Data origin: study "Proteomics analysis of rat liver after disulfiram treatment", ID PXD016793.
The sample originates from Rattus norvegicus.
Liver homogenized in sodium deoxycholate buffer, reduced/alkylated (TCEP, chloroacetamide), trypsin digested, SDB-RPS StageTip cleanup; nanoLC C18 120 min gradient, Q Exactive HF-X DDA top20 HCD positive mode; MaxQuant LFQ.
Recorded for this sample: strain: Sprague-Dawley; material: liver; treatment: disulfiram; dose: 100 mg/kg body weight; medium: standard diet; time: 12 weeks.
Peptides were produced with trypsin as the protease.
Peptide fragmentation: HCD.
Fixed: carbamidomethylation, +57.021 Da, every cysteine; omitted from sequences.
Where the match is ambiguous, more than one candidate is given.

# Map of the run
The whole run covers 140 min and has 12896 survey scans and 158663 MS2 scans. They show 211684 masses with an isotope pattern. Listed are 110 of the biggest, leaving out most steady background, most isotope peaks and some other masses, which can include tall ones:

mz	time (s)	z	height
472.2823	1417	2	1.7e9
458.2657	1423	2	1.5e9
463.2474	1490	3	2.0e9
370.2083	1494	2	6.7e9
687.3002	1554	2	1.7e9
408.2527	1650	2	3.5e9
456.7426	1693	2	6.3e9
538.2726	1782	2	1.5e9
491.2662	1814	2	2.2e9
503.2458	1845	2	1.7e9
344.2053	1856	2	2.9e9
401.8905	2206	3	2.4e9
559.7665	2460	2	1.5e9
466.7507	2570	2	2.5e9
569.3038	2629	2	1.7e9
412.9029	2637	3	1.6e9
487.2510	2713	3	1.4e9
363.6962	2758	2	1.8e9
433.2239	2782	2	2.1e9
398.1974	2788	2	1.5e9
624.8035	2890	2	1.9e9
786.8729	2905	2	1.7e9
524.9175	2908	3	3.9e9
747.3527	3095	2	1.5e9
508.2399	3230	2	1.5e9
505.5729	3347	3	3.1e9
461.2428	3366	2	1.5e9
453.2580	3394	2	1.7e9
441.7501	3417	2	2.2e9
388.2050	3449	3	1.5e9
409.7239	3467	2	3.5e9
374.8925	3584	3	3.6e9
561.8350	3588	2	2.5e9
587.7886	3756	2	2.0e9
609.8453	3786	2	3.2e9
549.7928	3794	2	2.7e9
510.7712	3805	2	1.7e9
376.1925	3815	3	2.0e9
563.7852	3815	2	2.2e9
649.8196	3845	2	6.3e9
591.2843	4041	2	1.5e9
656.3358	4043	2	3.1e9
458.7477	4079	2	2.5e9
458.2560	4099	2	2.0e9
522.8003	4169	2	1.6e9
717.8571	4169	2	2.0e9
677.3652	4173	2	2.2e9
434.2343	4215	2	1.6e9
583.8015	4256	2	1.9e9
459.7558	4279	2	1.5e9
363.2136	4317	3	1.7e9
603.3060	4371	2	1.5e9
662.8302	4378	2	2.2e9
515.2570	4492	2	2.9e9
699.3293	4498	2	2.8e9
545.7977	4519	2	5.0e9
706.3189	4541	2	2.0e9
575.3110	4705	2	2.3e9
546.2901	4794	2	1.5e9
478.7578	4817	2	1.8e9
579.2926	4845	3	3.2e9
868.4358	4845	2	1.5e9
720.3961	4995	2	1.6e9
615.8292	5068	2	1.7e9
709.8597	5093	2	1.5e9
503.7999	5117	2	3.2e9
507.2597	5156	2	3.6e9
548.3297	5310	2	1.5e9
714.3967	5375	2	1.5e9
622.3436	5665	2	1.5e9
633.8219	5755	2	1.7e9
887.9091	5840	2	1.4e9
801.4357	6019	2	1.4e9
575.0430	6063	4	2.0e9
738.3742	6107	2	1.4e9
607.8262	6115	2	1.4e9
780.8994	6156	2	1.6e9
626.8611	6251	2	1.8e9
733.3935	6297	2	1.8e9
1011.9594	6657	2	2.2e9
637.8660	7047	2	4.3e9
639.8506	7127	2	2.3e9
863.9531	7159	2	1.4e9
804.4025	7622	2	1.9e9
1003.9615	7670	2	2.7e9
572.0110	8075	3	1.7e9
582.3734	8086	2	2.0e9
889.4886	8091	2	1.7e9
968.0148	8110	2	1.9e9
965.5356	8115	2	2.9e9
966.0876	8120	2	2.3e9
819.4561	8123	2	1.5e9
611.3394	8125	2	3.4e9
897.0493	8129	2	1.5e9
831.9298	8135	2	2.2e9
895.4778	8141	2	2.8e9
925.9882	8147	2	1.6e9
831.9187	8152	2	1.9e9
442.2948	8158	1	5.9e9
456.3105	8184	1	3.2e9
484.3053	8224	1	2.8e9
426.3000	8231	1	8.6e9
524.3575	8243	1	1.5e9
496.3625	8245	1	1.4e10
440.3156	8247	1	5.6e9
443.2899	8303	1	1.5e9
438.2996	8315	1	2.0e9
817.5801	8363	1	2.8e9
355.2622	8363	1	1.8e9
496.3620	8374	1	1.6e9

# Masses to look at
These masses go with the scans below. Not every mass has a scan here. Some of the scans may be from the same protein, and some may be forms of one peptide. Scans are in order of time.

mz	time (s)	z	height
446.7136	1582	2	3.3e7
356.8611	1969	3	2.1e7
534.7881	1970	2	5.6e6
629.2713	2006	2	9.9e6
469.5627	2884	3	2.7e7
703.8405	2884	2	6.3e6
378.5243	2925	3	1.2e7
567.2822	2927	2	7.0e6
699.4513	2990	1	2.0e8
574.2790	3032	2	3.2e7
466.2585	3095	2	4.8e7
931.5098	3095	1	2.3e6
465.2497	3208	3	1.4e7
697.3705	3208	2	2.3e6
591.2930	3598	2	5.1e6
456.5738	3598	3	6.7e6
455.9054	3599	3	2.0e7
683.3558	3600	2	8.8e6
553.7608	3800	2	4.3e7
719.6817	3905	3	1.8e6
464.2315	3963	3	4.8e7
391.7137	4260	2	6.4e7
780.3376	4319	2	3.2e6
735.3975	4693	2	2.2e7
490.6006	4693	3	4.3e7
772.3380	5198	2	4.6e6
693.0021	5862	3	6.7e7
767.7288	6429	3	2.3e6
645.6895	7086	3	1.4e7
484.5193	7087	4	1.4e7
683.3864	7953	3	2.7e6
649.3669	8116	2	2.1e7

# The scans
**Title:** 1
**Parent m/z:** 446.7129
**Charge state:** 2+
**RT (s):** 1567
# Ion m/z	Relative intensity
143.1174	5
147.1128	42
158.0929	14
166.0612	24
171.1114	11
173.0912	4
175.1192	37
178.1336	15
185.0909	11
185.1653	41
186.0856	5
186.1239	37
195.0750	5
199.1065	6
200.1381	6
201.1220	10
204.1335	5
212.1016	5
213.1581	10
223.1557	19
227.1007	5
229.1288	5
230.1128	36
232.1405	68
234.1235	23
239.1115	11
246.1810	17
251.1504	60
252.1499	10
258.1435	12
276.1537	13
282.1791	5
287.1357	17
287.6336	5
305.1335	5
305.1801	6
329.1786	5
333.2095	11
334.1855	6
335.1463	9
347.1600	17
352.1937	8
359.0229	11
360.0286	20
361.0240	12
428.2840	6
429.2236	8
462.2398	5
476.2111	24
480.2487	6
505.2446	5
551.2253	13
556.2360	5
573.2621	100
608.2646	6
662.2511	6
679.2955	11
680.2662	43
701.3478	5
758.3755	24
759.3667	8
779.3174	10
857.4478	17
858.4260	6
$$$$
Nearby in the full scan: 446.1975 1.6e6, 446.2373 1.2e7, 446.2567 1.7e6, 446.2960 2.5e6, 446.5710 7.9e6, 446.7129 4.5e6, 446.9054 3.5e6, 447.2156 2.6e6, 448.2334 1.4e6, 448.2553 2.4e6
Peptide: LVESECR - 0.55; or other - 0.45
Protein: Thioredoxin domain-containing protein 17 (Txndc17, B0K010), if the peptide is right
Interpreted peaks: 158.0929 is y1-NH3, 175.1192 is y1, 185.1653 is a2, 213.1581 is b2, 335.1463 is y2, 551.2253 is y4, 662.2511 is y5-H2O, 680.2662 is y5

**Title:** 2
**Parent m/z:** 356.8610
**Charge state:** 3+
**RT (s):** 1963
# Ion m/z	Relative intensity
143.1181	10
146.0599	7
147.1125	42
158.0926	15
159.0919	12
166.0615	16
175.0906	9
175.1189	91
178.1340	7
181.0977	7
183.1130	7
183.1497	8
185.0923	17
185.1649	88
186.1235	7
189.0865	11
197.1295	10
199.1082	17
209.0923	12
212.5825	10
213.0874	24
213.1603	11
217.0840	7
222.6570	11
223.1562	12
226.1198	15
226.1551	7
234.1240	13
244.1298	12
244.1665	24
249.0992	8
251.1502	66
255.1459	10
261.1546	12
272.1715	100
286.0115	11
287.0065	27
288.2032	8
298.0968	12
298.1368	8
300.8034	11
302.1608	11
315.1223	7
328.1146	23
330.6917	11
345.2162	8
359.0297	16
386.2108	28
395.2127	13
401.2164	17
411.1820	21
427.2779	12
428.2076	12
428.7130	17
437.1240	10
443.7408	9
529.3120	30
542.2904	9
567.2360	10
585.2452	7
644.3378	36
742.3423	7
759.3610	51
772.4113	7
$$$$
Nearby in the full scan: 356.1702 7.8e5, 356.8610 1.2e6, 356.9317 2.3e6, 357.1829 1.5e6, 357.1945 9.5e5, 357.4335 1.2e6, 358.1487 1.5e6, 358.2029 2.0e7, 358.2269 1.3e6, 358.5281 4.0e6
Peptide: VLPDDKEPR - 0.99
Protein: Cytochrome P450 4F4 (Cyp4f4, P51869) (or a close relative)
Interpreted peaks: 158.0926 is y1-NH3, 175.1189 is y1, 185.1649 is a2, 213.1603 is b2, 255.1459 is y2-NH3, 272.1715 is y2, 328.1146 is PDD internal, 401.2164 is y3, 428.7130 is y7(2+), 529.3120 is y4, 644.3378 is y5, 742.3423 is y6-NH3, 759.3610 is y6

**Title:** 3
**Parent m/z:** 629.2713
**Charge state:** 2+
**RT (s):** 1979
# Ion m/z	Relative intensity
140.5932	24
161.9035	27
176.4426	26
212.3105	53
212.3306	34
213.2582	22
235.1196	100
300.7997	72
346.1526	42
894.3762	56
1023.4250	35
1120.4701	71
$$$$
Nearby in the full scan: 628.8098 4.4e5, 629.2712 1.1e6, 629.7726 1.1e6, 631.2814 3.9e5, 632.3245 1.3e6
Peptide: HPEYQ(-17.03)ERCR - 0.35; or other - 0.65
Protein: Cytochrome P450 4F4 (Cyp4f4, P51869) (or a close relative), if the peptide is right
Interpreted peaks: 235.1196 is b2, 346.1526 is b3-H2O, 894.3762 is y6, 1023.4250 is y7, 1120.4701 is y8

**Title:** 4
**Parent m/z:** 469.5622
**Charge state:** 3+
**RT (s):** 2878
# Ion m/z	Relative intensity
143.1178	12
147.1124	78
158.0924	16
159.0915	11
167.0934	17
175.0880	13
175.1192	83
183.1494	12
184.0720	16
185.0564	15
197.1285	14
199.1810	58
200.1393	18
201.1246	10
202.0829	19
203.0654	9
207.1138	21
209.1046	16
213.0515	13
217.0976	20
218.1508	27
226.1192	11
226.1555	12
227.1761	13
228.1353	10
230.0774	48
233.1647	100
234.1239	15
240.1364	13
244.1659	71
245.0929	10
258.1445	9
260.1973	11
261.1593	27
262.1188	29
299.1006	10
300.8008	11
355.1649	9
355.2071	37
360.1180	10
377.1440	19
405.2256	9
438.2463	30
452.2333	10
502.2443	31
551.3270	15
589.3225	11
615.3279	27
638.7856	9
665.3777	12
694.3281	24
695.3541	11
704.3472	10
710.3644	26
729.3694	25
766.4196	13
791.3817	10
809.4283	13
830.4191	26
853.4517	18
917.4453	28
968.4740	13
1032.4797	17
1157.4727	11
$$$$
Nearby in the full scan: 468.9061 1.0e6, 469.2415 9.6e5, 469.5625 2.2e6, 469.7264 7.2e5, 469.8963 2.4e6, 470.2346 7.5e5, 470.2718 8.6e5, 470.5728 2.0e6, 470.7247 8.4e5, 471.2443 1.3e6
Peptide: IFNDSTNIM(+15.99)HAK - 0.99
Protein: Cytochrome P450 4F4 (Cyp4f4, P51869) (or a close relative)
Interpreted peaks: 147.1124 is y1, 200.1393 is y2-H2O, 201.1246 is y2-NH3, 218.1508 is y2, 233.1647 is a2, 261.1593 is b2, 355.2071 is y3, 377.1440 is FND internal, 438.2463 is y4-CH4SO, 502.2443 is y4, 551.3270 is y5-CH4SO, 615.3279 is y5, 638.7856 is y11-NH3(2+), 729.3694 is y6, 766.4196 is y7-CH4SO, 830.4191 is y7, 853.4517 is y8-CH4SO, 917.4453 is y8, 968.4740 is y9-CH4SO, 1032.4797 is y9

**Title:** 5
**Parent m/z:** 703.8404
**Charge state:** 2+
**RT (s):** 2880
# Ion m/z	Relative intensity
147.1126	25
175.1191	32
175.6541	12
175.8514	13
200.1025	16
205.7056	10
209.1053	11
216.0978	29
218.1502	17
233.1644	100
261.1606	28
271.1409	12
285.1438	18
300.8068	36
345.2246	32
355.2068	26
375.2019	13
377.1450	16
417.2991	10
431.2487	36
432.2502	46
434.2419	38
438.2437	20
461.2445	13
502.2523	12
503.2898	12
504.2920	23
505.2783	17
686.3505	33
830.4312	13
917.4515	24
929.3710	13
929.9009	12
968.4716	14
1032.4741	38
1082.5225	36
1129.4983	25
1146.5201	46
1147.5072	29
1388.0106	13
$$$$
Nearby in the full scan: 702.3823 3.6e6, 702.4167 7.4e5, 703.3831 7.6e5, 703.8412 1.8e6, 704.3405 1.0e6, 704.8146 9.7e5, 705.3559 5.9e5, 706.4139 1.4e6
Same neutral mass as scan 4, in a different charge state and at about the same time. Shared peaks include that scan's b2, y1, y2, y3, y4, y7, y8 and y9.
Peptide: IFNDSTNIM(+15.99)HAK - 0.99
Protein: Cytochrome P450 4F4 (Cyp4f4, P51869) (or a close relative)
Interpreted peaks: 147.1126 is y1, 218.1502 is y2, 233.1644 is a2, 261.1606 is b2, 355.2068 is y3, 375.2019 is b3, 377.1450 is FND internal, 438.2437 is y4-CH4SO, 502.2523 is y4, 830.4312 is y7, 917.4515 is y8, 1032.4741 is y9, 1082.5225 is y10-CH4SO, 1129.4983 is y10-NH3, 1146.5201 is y10

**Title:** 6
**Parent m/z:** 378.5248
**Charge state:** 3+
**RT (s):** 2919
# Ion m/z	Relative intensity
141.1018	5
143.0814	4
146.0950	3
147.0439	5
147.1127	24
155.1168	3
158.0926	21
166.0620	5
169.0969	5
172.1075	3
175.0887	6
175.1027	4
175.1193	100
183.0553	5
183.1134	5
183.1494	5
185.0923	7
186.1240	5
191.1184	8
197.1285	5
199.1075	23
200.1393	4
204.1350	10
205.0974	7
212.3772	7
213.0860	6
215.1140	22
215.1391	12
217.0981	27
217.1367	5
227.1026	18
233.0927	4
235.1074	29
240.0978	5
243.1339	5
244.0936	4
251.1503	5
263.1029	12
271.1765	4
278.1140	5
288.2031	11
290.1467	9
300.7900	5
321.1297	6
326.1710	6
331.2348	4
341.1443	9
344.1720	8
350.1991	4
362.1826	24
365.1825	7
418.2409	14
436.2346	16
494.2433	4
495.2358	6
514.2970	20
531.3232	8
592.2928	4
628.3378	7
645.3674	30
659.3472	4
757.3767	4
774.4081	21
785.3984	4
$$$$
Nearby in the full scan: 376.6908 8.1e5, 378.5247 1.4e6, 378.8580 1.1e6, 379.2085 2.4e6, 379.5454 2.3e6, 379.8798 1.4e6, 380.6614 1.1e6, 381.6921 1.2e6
Peptide: FDPENIKDR - 0.99
Protein: Cytochrome P450 4F4 (Cyp4f4, P51869)
Interpreted peaks: 158.0926 is y1-NH3, 175.1193 is y1, 185.0923 is DP-CO internal, 199.1075 is PE-CO internal, 213.0860 is DP internal, 227.1026 is PE internal, 235.1074 is a2, 244.0936 is EN internal, 263.1029 is b2, 290.1467 is y2, 341.1443 is PEN internal, 418.2409 is y3, 436.2346 is y7(2+), 514.2970 is y4-NH3, 531.3232 is y4, 628.3378 is y5-NH3, 645.3674 is y5, 757.3767 is y6-NH3, 774.4081 is y6

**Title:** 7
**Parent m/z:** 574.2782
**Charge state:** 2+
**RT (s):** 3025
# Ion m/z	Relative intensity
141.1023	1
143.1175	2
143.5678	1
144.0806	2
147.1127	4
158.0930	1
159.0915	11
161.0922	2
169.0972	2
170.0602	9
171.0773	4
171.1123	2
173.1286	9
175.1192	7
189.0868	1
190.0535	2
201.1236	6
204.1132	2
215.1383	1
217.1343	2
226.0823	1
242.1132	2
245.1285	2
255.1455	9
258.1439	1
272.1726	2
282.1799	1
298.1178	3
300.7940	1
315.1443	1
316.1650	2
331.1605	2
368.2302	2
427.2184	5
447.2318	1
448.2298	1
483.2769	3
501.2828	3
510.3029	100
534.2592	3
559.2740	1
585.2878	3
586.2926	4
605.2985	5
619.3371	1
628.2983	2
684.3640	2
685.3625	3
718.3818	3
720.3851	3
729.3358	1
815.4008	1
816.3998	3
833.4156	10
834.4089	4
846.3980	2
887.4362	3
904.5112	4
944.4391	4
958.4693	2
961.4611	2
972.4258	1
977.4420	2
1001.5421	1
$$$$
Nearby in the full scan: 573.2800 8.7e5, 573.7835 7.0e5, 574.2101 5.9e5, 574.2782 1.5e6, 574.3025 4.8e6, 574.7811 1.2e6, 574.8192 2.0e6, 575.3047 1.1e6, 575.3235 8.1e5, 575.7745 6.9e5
Peptide: WQDLASGGSAR - 0.99
Protein: Cytochrome P450 4F4 (Cyp4f4, P51869)
Interpreted peaks: 158.0930 is y1-NH3, 159.0915 is imm W, 175.1192 is y1, 298.1178 is b2-NH3, 315.1443 is b2, 316.1650 is y3-NH3, 447.2318 is y5, 534.2592 is y6, 605.2985 is y7, 718.3818 is y8, 815.4008 is y9-H2O, 816.3998 is y9-NH3, 833.4156 is y9, 944.4391 is y10-NH3, 961.4611 is y10

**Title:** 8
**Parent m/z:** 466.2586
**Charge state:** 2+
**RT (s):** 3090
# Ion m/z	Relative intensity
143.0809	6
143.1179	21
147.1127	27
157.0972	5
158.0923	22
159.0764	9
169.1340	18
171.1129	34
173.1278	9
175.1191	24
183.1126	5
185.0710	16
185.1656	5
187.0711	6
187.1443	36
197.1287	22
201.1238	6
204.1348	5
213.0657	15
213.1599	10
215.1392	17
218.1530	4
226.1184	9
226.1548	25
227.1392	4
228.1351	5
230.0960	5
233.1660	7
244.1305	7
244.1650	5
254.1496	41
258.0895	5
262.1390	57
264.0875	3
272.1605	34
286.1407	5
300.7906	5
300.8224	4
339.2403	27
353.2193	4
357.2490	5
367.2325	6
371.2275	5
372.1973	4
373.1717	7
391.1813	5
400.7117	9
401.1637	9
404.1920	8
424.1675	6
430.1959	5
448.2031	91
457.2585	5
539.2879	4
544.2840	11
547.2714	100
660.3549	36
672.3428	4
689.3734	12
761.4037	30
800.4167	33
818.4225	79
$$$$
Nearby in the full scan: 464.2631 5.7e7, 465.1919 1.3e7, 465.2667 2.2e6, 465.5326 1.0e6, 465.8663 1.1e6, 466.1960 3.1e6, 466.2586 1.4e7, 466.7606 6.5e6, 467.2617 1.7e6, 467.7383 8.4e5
Peptide: LGTLVGEDK - 0.99
Protein: NADH dehydrogenase [ubiquinone] 1 alpha subcomplex subunit 12 (Ndufa12, F1LXA0)
Interpreted peaks: 143.1179 is a2, 147.1127 is y1, 157.0972 is VG internal, 159.0764 is GT internal, 171.1129 is b2, 185.1656 is LV-CO internal, 187.0711 is GE internal, 187.1443 is TL-CO internal, 197.1287 is TL-H2O internal, 213.1599 is LV internal, 215.1392 is TL internal, 244.1305 is y2-H2O, 244.1650 is a3, 254.1496 is b3-H2O, 262.1390 is y2, 272.1605 is b3, 286.1407 is VGE internal, 367.2325 is b4-H2O, 371.2275 is GTLV internal, 372.1973 is y7-H2O(2+), 373.1717 is y3-H2O, 391.1813 is y3, 400.7117 is y8-H2O(2+), 401.1637 is VGED internal, 430.1959 is y4-H2O, 448.2031 is y4, 547.2714 is y5, 660.3549 is y6, 761.4037 is y7, 800.4167 is y8-H2O, 818.4225 is y8

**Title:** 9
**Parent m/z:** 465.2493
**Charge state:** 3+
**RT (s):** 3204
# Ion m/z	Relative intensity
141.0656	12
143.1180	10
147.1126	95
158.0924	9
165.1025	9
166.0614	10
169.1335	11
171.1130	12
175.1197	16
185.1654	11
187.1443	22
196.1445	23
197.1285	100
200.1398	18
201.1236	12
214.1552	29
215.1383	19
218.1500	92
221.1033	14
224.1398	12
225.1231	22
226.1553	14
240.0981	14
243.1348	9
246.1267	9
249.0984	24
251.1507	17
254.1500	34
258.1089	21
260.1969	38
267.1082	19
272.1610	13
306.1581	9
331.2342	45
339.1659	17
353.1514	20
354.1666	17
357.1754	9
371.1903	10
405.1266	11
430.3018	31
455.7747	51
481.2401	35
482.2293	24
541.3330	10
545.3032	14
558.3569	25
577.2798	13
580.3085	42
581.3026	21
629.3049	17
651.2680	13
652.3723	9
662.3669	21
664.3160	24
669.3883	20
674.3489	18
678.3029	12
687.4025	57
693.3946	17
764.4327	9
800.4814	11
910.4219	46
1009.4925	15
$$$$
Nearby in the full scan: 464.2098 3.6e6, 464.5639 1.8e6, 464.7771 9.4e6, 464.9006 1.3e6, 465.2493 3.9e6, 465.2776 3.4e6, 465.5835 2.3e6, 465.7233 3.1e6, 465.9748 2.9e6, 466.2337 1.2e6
Against scan 8, the neutral mass is about 462.22 Da heavier. Recurring here: that scan's b2, b3 and y1. Shifted by that mass: that scan's y4 to 910.4219 (y8 here), y5 to 1009.4925 (y9 here).
Peptide: LGTLVGEDKYGNK - 0.99
Protein: NADH dehydrogenase [ubiquinone] 1 alpha subcomplex subunit 12 (Ndufa12, F1LXA0)
Interpreted peaks: 143.1180 is a2, 147.1126 is y1, 171.1130 is b2, 254.1500 is b3-H2O, 272.1610 is b3, 481.2401 is y4, 541.3330 is b6, 910.4219 is y8, 1009.4925 is y9

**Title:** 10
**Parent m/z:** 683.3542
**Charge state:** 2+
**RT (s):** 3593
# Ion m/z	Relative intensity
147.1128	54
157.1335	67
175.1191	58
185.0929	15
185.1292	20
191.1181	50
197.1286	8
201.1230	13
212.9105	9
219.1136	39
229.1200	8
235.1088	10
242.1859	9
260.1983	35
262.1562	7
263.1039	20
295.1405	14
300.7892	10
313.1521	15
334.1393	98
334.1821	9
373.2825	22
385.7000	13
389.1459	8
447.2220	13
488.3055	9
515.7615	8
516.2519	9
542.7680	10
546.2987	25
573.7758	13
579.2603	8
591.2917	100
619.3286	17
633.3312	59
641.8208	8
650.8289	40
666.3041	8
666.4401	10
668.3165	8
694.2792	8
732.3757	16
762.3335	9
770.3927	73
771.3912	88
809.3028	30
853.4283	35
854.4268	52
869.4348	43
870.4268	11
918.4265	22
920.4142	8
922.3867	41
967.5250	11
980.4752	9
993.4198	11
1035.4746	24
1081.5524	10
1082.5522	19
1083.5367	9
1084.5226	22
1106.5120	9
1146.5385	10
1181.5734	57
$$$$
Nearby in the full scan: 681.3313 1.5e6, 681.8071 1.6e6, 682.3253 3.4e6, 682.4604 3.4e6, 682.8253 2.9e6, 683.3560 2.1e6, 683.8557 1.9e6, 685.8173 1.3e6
Peptide: ALPSQHEDDILK - 0.99
Protein: Cytochrome P450 4F4 (Cyp4f4, P51869)
Interpreted peaks: 147.1128 is y1, 157.1335 is a2, 185.1292 is b2, 242.1859 is y2-H2O, 260.1983 is y2, 295.1405 is PSQ-H2O internal, 313.1521 is PSQ internal, 373.2825 is y3, 488.3055 is y4, 542.7680 is y9(2+), 591.2917 is y10(2+), 694.2792 is PSQHED internal, 732.3757 is y6, 869.4348 is y7, 980.4752 is y8-NH3, 993.4198 is b9, 1084.5226 is y9, 1106.5120 is b10, 1181.5734 is y10
Probably mixed in: AFDLM(+15.99)HSGNSIR (2+, m/z 682.32): 175.1191 is y1, 219.1136 is b2, 334.1393 is b3, 447.2220 is b4, 546.2987 is y5, 633.3312 is y6, 770.3927 is y7

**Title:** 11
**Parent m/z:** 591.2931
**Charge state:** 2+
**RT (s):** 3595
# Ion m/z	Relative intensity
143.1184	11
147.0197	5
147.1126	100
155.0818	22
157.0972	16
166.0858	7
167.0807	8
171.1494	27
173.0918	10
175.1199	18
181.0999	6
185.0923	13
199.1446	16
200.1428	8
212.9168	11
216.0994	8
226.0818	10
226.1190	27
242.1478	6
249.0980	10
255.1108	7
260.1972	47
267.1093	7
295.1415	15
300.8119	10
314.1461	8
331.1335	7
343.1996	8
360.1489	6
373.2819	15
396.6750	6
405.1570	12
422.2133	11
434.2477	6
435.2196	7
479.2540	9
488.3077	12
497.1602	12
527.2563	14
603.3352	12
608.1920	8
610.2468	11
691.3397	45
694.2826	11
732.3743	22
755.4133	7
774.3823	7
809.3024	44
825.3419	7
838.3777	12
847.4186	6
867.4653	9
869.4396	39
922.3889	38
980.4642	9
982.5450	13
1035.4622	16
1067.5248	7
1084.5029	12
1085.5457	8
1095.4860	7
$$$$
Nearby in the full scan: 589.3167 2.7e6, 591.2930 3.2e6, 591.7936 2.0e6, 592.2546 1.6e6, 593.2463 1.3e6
Relative to scan 10, the neutral mass is about 184.12 Da lighter. Shared peaks include that scan's y1, y2, y3, y4, y6 and y7. Shifted by that mass: scan 10's b9 to 809.3024 (b7 here), b10 to 922.3889 (b8 here).
Peptide: PSQHEDDILK - 0.99
Protein: Cytochrome P450 4F4 (Cyp4f4, P51869)
Interpreted peaks: 147.1126 is y1, 157.0972 is a2, 167.0807 is b2-H2O, 185.0923 is b2, 216.0994 is SQ internal, 249.0980 is HE-H2O internal, 260.1972 is y2, 267.1093 is HE internal, 295.1415 is b3-H2O, 373.2819 is y3, 405.1570 is b7(2+), 435.2196 is y7(2+), 488.3077 is y4, 497.1602 is HEDD internal, 603.3352 is y5, 694.2826 is b6, 732.3743 is y6, 809.3024 is b7, 869.4396 is y7, 922.3889 is b8, 980.4642 is y8-NH3, 1035.4622 is b9

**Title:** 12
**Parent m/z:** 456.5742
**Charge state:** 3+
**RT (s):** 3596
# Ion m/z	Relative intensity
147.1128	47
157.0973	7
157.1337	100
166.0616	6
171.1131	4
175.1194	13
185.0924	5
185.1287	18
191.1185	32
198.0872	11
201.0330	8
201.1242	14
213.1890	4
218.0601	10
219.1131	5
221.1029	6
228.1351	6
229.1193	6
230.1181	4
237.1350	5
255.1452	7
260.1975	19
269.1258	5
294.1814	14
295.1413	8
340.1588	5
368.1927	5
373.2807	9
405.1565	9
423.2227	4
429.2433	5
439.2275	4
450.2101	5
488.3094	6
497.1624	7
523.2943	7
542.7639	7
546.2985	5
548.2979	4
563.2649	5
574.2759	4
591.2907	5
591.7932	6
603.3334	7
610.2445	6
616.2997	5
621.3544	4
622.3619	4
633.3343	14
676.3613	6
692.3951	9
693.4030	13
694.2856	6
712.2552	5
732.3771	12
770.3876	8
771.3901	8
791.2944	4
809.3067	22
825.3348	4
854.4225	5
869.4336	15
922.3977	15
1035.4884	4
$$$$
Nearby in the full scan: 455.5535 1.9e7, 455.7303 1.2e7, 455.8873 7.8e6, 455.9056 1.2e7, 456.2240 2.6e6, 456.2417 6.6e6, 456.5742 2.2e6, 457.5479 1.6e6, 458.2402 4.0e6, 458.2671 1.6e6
Peptide: ALPSQHEDDILK with an M+2 precursor - 0.99
Protein: Cytochrome P450 4F4 (Cyp4f4, P51869)
Interpreted peaks: 147.1128 is y1, 157.1337 is a2, 185.1287 is b2, 260.1975 is y2, 373.2807 is y3, 450.2101 is PSQH internal, 488.3094 is y4, 497.1624 is HEDD internal, 542.7639 is y9(2+), 591.2907 is y10(2+), 591.7932 is y10(2+) isotope, 603.3334 is y5, 732.3771 is y6, 869.4336 is y7

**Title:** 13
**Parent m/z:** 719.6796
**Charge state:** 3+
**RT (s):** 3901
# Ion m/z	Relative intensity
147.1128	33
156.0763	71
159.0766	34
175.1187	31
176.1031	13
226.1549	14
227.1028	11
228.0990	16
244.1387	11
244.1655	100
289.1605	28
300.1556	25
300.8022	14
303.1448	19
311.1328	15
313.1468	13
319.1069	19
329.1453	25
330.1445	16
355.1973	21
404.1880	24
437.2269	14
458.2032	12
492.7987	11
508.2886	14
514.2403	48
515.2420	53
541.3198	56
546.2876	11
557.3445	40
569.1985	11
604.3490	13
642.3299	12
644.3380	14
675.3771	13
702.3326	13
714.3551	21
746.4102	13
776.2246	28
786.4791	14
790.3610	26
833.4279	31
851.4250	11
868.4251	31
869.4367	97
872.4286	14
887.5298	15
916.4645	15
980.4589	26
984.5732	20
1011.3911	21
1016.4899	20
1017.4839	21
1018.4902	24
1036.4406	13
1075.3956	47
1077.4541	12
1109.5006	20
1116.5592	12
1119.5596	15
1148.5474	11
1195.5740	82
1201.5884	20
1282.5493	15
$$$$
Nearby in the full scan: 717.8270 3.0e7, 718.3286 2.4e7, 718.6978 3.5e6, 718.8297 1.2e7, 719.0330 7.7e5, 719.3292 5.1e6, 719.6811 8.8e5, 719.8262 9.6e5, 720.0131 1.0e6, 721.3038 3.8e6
Peptide: WLHCM(+15.99)TDDPPTTKPLTAR with an M+1 precursor - 0.90
Protein: NADH dehydrogenase [ubiquinone] 1 alpha subcomplex subunit 12 (Ndufa12, F1LXA0)
Interpreted peaks: 175.1187 is y1, 437.2269 is b3, 492.7987 is y9(2+), 541.3198 is y10(2+), 557.3445 is y5, 786.4791 is y7, 887.5298 is y8, 984.5732 is y9, 1011.3911 is b8-CH4SO, 1075.3956 is b8

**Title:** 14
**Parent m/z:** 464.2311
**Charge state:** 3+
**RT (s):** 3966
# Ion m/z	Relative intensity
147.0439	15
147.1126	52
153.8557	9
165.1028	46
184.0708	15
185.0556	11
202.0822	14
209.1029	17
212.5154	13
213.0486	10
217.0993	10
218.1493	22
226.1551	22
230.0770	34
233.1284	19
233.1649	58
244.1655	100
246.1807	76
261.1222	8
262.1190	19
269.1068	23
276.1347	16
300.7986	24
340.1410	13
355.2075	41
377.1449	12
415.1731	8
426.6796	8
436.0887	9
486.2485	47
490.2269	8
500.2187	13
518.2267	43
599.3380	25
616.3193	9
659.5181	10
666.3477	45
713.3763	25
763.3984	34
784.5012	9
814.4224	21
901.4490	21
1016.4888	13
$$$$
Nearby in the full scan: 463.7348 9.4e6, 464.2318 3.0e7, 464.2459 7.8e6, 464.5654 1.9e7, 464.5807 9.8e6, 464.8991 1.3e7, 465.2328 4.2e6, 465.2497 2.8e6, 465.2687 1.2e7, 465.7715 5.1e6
Relative to scan 4, the neutral mass is about 15.99 Da lighter. Shared peaks include scan 4's y1, y2 and y3. Shifted by that mass: scan 4's y4 to 486.2485, y5 to 599.3380, y6 to 713.3763, y7 to 814.4224, y8 to 901.4490.
Peptide: IFNDSTNIMHAK - 0.99
Protein: Cytochrome P450 4F4 (Cyp4f4, P51869) (or a close relative)
Interpreted peaks: 147.1126 is y1, 218.1493 is y2, 233.1649 is a2, 340.1410 is MHA internal, 355.2075 is y3, 377.1449 is FND internal, 486.2485 is y4, 490.2269 is b4, 599.3380 is y5, 713.3763 is y6, 814.4224 is y7, 901.4490 is y8, 1016.4888 is y9

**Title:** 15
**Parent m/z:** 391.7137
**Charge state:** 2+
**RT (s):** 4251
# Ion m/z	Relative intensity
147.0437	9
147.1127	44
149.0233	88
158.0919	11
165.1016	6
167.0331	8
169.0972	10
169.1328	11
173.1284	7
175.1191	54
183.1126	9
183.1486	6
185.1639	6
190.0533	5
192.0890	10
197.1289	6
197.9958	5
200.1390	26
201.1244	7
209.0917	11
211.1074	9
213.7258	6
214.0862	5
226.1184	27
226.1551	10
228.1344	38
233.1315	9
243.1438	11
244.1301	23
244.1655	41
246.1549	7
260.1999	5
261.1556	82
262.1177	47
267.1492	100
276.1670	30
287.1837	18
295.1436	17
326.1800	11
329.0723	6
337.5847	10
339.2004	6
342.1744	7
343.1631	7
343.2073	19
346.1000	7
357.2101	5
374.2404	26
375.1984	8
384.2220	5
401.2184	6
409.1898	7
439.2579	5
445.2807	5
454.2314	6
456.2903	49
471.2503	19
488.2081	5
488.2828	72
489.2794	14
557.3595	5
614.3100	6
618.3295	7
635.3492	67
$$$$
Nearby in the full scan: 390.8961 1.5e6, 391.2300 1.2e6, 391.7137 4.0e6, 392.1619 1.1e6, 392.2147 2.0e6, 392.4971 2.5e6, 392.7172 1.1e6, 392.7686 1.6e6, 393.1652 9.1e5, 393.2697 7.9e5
Peptide: not identified

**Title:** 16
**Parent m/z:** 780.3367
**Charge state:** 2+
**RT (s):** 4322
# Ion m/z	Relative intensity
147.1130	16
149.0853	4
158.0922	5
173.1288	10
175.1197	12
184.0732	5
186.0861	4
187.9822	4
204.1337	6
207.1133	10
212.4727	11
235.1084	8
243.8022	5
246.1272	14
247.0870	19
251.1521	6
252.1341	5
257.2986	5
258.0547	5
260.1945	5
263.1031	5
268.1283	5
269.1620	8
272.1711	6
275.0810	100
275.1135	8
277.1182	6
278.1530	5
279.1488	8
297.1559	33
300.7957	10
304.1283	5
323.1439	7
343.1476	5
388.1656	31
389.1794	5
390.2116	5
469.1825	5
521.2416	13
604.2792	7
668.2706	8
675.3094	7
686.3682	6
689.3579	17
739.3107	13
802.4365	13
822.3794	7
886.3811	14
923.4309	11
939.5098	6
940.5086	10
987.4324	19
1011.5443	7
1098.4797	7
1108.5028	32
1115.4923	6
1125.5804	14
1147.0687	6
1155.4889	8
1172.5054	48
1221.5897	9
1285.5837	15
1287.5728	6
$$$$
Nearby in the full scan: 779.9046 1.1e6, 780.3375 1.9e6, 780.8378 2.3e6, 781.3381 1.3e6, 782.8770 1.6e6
Peptide: NCIGQTFAM(+15.99)NEMK - 0.99
Protein: Cytochrome P450 4F4 (Cyp4f4, P51869) (or a close relative)
Interpreted peaks: 147.1130 is y1, 158.0922 is GQ-CO internal, 186.0861 is GQ internal, 247.0870 is a2, 258.0547 is b2-NH3, 275.0810 is b2, 278.1530 is y2, 388.1656 is b3, 389.1794 is y3-H2O, 521.2416 is y4, 604.2792 is y5-CH4SO, 668.2706 is y5, 675.3094 is y6-CH4SO, 739.3107 is y6, 822.3794 is y7-CH4SO, 886.3811 is y7, 923.4309 is y8-CH4SO, 987.4324 is y8, 1108.5028 is y10-CH4SO, 1115.4923 is y9, 1155.4889 is y10-NH3, 1172.5054 is y10, 1221.5897 is y11-CH4SO, 1285.5837 is y11

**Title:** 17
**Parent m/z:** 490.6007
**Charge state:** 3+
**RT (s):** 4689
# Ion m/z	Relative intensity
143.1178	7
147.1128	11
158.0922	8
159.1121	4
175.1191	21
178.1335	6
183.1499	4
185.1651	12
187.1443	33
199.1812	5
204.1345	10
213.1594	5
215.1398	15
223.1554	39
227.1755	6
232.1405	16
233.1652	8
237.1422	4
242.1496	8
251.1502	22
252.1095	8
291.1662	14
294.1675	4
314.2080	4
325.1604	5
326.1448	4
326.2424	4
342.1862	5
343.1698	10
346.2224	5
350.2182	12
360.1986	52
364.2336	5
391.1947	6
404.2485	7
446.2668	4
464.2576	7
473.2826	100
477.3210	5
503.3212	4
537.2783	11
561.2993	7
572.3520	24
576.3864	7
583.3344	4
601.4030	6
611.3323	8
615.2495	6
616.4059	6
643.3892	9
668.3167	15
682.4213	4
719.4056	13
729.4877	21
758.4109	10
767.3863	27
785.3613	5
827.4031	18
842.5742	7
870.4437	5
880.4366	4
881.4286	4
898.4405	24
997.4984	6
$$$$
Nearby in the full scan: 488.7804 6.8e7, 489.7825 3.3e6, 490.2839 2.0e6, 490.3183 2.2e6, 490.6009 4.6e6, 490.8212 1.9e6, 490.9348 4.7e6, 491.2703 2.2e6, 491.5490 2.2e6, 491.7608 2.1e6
Peptide: LVHNFTDAVIQGR - 0.99
Protein: Cytochrome P450 4F4 (Cyp4f4, P51869)
Interpreted peaks: 158.0922 is y1-NH3, 175.1191 is y1, 185.1651 is a2, 213.1594 is b2, 232.1405 is y2, 237.1422 is y4(2+), 242.1496 is IQ internal, 252.1095 is HN internal, 342.1862 is y3-H2O, 343.1698 is y3-NH3, 350.2182 is b3, 360.1986 is y3, 464.2576 is b4, 473.2826 is y4, 572.3520 is y5, 583.3344 is a5, 611.3323 is b5, 643.3892 is y6, 758.4109 is y7, 827.4031 is b7, 870.4437 is a8, 880.4366 is b8-H2O, 898.4405 is b8, 997.4984 is b9

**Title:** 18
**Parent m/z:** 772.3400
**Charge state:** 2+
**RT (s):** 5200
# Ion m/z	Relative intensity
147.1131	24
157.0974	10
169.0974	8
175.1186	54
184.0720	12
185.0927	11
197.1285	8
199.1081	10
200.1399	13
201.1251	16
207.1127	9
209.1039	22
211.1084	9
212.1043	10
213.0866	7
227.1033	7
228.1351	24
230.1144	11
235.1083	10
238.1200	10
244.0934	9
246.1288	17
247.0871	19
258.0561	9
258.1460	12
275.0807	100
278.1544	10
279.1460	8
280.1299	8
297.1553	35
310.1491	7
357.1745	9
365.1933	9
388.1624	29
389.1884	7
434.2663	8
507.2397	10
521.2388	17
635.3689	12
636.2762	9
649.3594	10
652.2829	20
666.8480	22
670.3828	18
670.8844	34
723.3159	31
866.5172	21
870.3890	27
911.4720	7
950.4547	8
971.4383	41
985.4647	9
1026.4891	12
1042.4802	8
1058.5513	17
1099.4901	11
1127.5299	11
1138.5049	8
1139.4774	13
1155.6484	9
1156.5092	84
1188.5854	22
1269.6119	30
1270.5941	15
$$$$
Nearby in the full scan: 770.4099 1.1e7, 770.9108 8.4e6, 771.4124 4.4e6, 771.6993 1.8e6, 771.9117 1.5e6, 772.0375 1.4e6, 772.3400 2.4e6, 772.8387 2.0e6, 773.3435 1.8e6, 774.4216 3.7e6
Against scan 16, this peptide measures about 15.99 Da lighter. Shared peaks include that scan's b2, b3, y1, y2 and y4. Shifted by that mass: that scan's y5 to 652.2829, y6 to 723.3159, y7 to 870.3890, y8 to 971.4383, y9 to 1099.4901.
Peptide: NCIGQTFAMNEMK - 0.99
Protein: Cytochrome P450 4F4 (Cyp4f4, P51869) (or a close relative)
Interpreted peaks: 147.1131 is y1, 212.1043 is QT-H2O internal, 230.1144 is QT internal, 244.0934 is NE internal, 247.0871 is a2, 258.0561 is b2-NH3, 275.0807 is b2, 278.1544 is y2, 388.1624 is b3, 389.1884 is y3-H2O, 521.2388 is y4, 652.2829 is y5, 723.3159 is y6, 870.3890 is y7, 971.4383 is y8, 1099.4901 is y9, 1138.5049 is y10-H2O, 1139.4774 is y10-NH3, 1156.5092 is y10, 1269.6119 is y11

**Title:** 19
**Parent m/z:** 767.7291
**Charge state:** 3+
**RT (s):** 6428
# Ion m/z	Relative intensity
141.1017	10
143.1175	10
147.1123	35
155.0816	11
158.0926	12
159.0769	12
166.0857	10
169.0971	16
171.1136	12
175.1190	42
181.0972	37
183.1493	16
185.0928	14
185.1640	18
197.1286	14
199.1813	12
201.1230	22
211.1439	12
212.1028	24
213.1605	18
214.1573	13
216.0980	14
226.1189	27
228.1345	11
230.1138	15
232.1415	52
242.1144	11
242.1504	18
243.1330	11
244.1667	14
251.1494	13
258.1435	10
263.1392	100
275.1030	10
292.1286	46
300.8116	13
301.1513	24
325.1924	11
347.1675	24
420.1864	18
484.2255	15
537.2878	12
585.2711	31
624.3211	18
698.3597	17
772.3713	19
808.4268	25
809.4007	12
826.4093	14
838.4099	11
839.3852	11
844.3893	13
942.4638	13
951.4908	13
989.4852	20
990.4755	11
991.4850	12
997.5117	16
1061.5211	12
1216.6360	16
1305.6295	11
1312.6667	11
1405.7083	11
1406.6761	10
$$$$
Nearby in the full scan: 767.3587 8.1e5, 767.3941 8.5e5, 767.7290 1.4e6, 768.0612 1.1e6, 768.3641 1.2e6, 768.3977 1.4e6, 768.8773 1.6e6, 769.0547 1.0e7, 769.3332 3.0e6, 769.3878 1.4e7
Peptide: YQQLLLHTDSLYQLTHN(+0.98)GR - 0.98
Protein: Cytochrome P450 4F4 (Cyp4f4, P51869)
Interpreted peaks: 158.0926 is y1-NH3, 175.1190 is y1, 232.1415 is y2, 275.1030 is b2-NH3, 292.1286 is b2, 347.1675 is y3, 420.1864 is b3, 484.2255 is y4, 585.2711 is y5, 698.3597 is y6, 809.4007 is y7-NH3, 826.4093 is y7, 989.4852 is y8, 1312.6667 is b11

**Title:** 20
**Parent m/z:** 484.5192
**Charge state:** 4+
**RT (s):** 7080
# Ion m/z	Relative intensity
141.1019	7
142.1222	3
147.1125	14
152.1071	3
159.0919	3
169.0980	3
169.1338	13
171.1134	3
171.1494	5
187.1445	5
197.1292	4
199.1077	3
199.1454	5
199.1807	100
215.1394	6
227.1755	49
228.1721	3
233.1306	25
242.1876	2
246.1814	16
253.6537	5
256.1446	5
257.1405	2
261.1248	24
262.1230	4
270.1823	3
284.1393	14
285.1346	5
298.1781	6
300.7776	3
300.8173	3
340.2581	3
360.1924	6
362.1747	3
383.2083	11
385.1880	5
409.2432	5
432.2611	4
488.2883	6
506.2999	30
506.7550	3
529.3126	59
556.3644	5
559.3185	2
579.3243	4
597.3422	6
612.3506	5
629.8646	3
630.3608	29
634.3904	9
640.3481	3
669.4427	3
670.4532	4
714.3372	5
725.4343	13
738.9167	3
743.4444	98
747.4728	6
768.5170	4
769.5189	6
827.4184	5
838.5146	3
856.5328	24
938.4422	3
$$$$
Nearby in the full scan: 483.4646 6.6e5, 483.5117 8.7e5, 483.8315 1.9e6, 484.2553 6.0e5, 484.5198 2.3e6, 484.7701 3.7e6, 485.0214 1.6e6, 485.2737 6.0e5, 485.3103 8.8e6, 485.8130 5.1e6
Peptide: M(+15.99)LTPAFHFNILKPYVK - 0.99
Protein: Cytochrome P450 4F4 (Cyp4f4, P51869) (or a close relative)
Interpreted peaks: 147.1125 is y1, 197.1292 is b2-CH4SO, 228.1721 is y2-H2O, 233.1306 is a2, 246.1814 is y2, 253.6537 is y4(2+), 261.1248 is b2, 362.1747 is b3, 409.2432 is y3, 488.2883 is y4-H2O, 506.2999 is y4, 629.8646 is y10(2+), 634.3904 is y5, 738.9167 is y12(2+), 747.4728 is y6

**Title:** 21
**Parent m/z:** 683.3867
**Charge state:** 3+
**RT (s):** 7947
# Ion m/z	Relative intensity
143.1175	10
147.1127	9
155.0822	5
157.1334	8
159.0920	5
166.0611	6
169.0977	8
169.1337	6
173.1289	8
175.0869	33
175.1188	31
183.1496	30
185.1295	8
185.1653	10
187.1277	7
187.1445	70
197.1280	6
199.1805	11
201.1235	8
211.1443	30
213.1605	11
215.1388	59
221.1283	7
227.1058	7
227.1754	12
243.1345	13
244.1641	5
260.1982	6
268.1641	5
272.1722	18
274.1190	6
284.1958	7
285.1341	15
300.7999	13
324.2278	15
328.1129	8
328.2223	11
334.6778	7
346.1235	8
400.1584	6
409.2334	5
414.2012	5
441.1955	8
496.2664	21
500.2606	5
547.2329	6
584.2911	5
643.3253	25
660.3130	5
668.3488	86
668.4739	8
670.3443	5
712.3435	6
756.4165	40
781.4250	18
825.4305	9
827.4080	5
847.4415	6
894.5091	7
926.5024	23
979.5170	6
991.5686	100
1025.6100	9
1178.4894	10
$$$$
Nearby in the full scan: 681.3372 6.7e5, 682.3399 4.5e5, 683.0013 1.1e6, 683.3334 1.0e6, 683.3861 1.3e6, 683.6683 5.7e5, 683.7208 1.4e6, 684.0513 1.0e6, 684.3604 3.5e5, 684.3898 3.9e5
Peptide: TLLATVDETIPILPASTHR - 0.99
Protein: Focal adhesion kinase 1 (Ptk2, O35346)
Interpreted peaks: 157.1334 is LA-CO internal, 169.0977 is PA internal, 173.1289 is TV-CO internal, 175.1188 is y1, 183.1496 is IP-CO internal, 185.1295 is LA internal, 187.1445 is a2, 197.1280 is b2-H2O, 199.1805 is LL-CO internal, 201.1235 is TV internal, 211.1443 is IP internal, 215.1388 is b2, 227.1754 is LL internal, 324.2278 is IPI internal, 328.1129 is DET-H2O internal, 328.2223 is b3, 334.6778 is y6(2+), 346.1235 is DET internal, 500.2606 is y4, 668.3488 is y6, 781.4250 is y7, 894.5091 is y8, 991.5686 is y9

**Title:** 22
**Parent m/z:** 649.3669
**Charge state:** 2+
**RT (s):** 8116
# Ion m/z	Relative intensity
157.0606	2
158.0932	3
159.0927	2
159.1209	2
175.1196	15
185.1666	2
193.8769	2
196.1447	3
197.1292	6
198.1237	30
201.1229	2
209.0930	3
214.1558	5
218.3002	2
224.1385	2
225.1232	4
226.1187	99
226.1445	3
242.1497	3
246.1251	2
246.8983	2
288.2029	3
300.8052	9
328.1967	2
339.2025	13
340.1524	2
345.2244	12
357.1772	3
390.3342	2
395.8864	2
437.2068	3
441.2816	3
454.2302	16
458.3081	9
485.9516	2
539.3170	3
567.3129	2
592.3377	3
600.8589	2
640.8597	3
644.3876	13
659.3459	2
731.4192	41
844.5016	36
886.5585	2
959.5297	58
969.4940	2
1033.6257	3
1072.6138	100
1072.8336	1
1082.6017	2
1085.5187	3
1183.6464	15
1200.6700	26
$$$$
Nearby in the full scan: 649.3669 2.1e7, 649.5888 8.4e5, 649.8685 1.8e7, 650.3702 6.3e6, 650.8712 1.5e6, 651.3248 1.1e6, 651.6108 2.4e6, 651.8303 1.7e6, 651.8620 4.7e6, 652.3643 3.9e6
Peptide: PQLDLSWLGLR - 0.99
Protein: Cytochrome P450 4F4 (Cyp4f4, P51869)
Interpreted peaks: 158.0932 is y1-NH3, 159.0927 is imm W, 175.1196 is y1, 198.1237 is a2, 201.1229 is LS internal, 209.0930 is b2-NH3, 214.1558 is QL-CO internal, 226.1187 is b2, 242.1497 is QL internal, 288.2029 is y2, 328.1967 is y3-NH3, 339.2025 is b3, 345.2244 is y3, 357.1772 is QLD internal, 437.2068 is b4-NH3, 441.2816 is y4-NH3, 454.2302 is b4, 458.3081 is y4, 539.3170 is a5, 567.3129 is b5, 644.3876 is y5, 731.4192 is y6, 844.5016 is y7, 959.5297 is y8, 1072.6138 is y9, 1183.6464 is y10-NH3, 1200.6700 is y10

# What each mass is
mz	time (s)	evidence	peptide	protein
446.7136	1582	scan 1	LVESECR (uncertain)	Txndc17, if the peptide is right
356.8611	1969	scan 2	VLPDDKEPR	Cyp4f4 (or a close relative)
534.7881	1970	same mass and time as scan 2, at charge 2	VLPDDKEPR	Cyp4f4 (or a close relative)
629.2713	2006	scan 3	HPEYQ(-17.03)ERCR (only a guess)	Cyp4f4 (or a close relative), if the peptide is right
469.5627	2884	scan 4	IFNDSTNIM(+15.99)HAK	Cyp4f4 (or a close relative)
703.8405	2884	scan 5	IFNDSTNIM(+15.99)HAK	Cyp4f4 (or a close relative)
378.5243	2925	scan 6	FDPENIKDR	Cyp4f4
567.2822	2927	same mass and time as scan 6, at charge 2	FDPENIKDR	Cyp4f4
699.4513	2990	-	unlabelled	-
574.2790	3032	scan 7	WQDLASGGSAR	Cyp4f4
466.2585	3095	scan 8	LGTLVGEDK	Ndufa12
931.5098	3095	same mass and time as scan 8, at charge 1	LGTLVGEDK	Ndufa12
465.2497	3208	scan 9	LGTLVGEDKYGNK	Ndufa12
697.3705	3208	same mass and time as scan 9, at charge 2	LGTLVGEDKYGNK	Ndufa12
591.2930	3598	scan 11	PSQHEDDILK	Cyp4f4
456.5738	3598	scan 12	ALPSQHEDDILK with an M+2 precursor	Cyp4f4
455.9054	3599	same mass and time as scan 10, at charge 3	ALPSQHEDDILK	Cyp4f4
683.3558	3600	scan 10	ALPSQHEDDILK	Cyp4f4
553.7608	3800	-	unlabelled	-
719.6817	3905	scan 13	WLHCM(+15.99)TDDPPTTKPLTAR with an M+1 precursor	Ndufa12
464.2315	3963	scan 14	IFNDSTNIMHAK	Cyp4f4 (or a close relative)
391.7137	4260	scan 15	unlabelled	-
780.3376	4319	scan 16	NCIGQTFAM(+15.99)NEMK	Cyp4f4 (or a close relative)
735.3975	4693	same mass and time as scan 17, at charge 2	LVHNFTDAVIQGR	Cyp4f4
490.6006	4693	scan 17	LVHNFTDAVIQGR	Cyp4f4
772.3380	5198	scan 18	NCIGQTFAMNEMK	Cyp4f4 (or a close relative)
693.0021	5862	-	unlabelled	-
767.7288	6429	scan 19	YQQLLLHTDSLYQLTHN(+0.98)GR	Cyp4f4
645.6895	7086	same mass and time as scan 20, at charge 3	M(+15.99)LTPAFHFNILKPYVK	Cyp4f4 (or a close relative)
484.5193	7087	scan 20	M(+15.99)LTPAFHFNILKPYVK	Cyp4f4 (or a close relative)
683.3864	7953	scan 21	TLLATVDETIPILPASTHR	Ptk2
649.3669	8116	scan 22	PQLDLSWLGLR	Cyp4f4

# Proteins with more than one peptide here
- Scans 2, 4, 5, 6, 7, 10, 11, 12, 14, 16, 17, 18, 19, 20 and 22: 11 peptides of Cytochrome P450 4F4 (Cyp4f4, P51869). These scans cover residues 2-12, 150-188, 236-254, 262-274, 277-288, 445-453, 467-479 and 491-499 of its 522 residues. 4 of the peptides could also come from a close relative. Scan 3 may belong here too.
- Scans 8, 9 and 13: 3 peptides of NADH dehydrogenase [ubiquinone] 1 alpha subcomplex subunit 12 (Ndufa12, F1LXA0). These scans cover residues 39-51 and 93-110 of its 149 residues.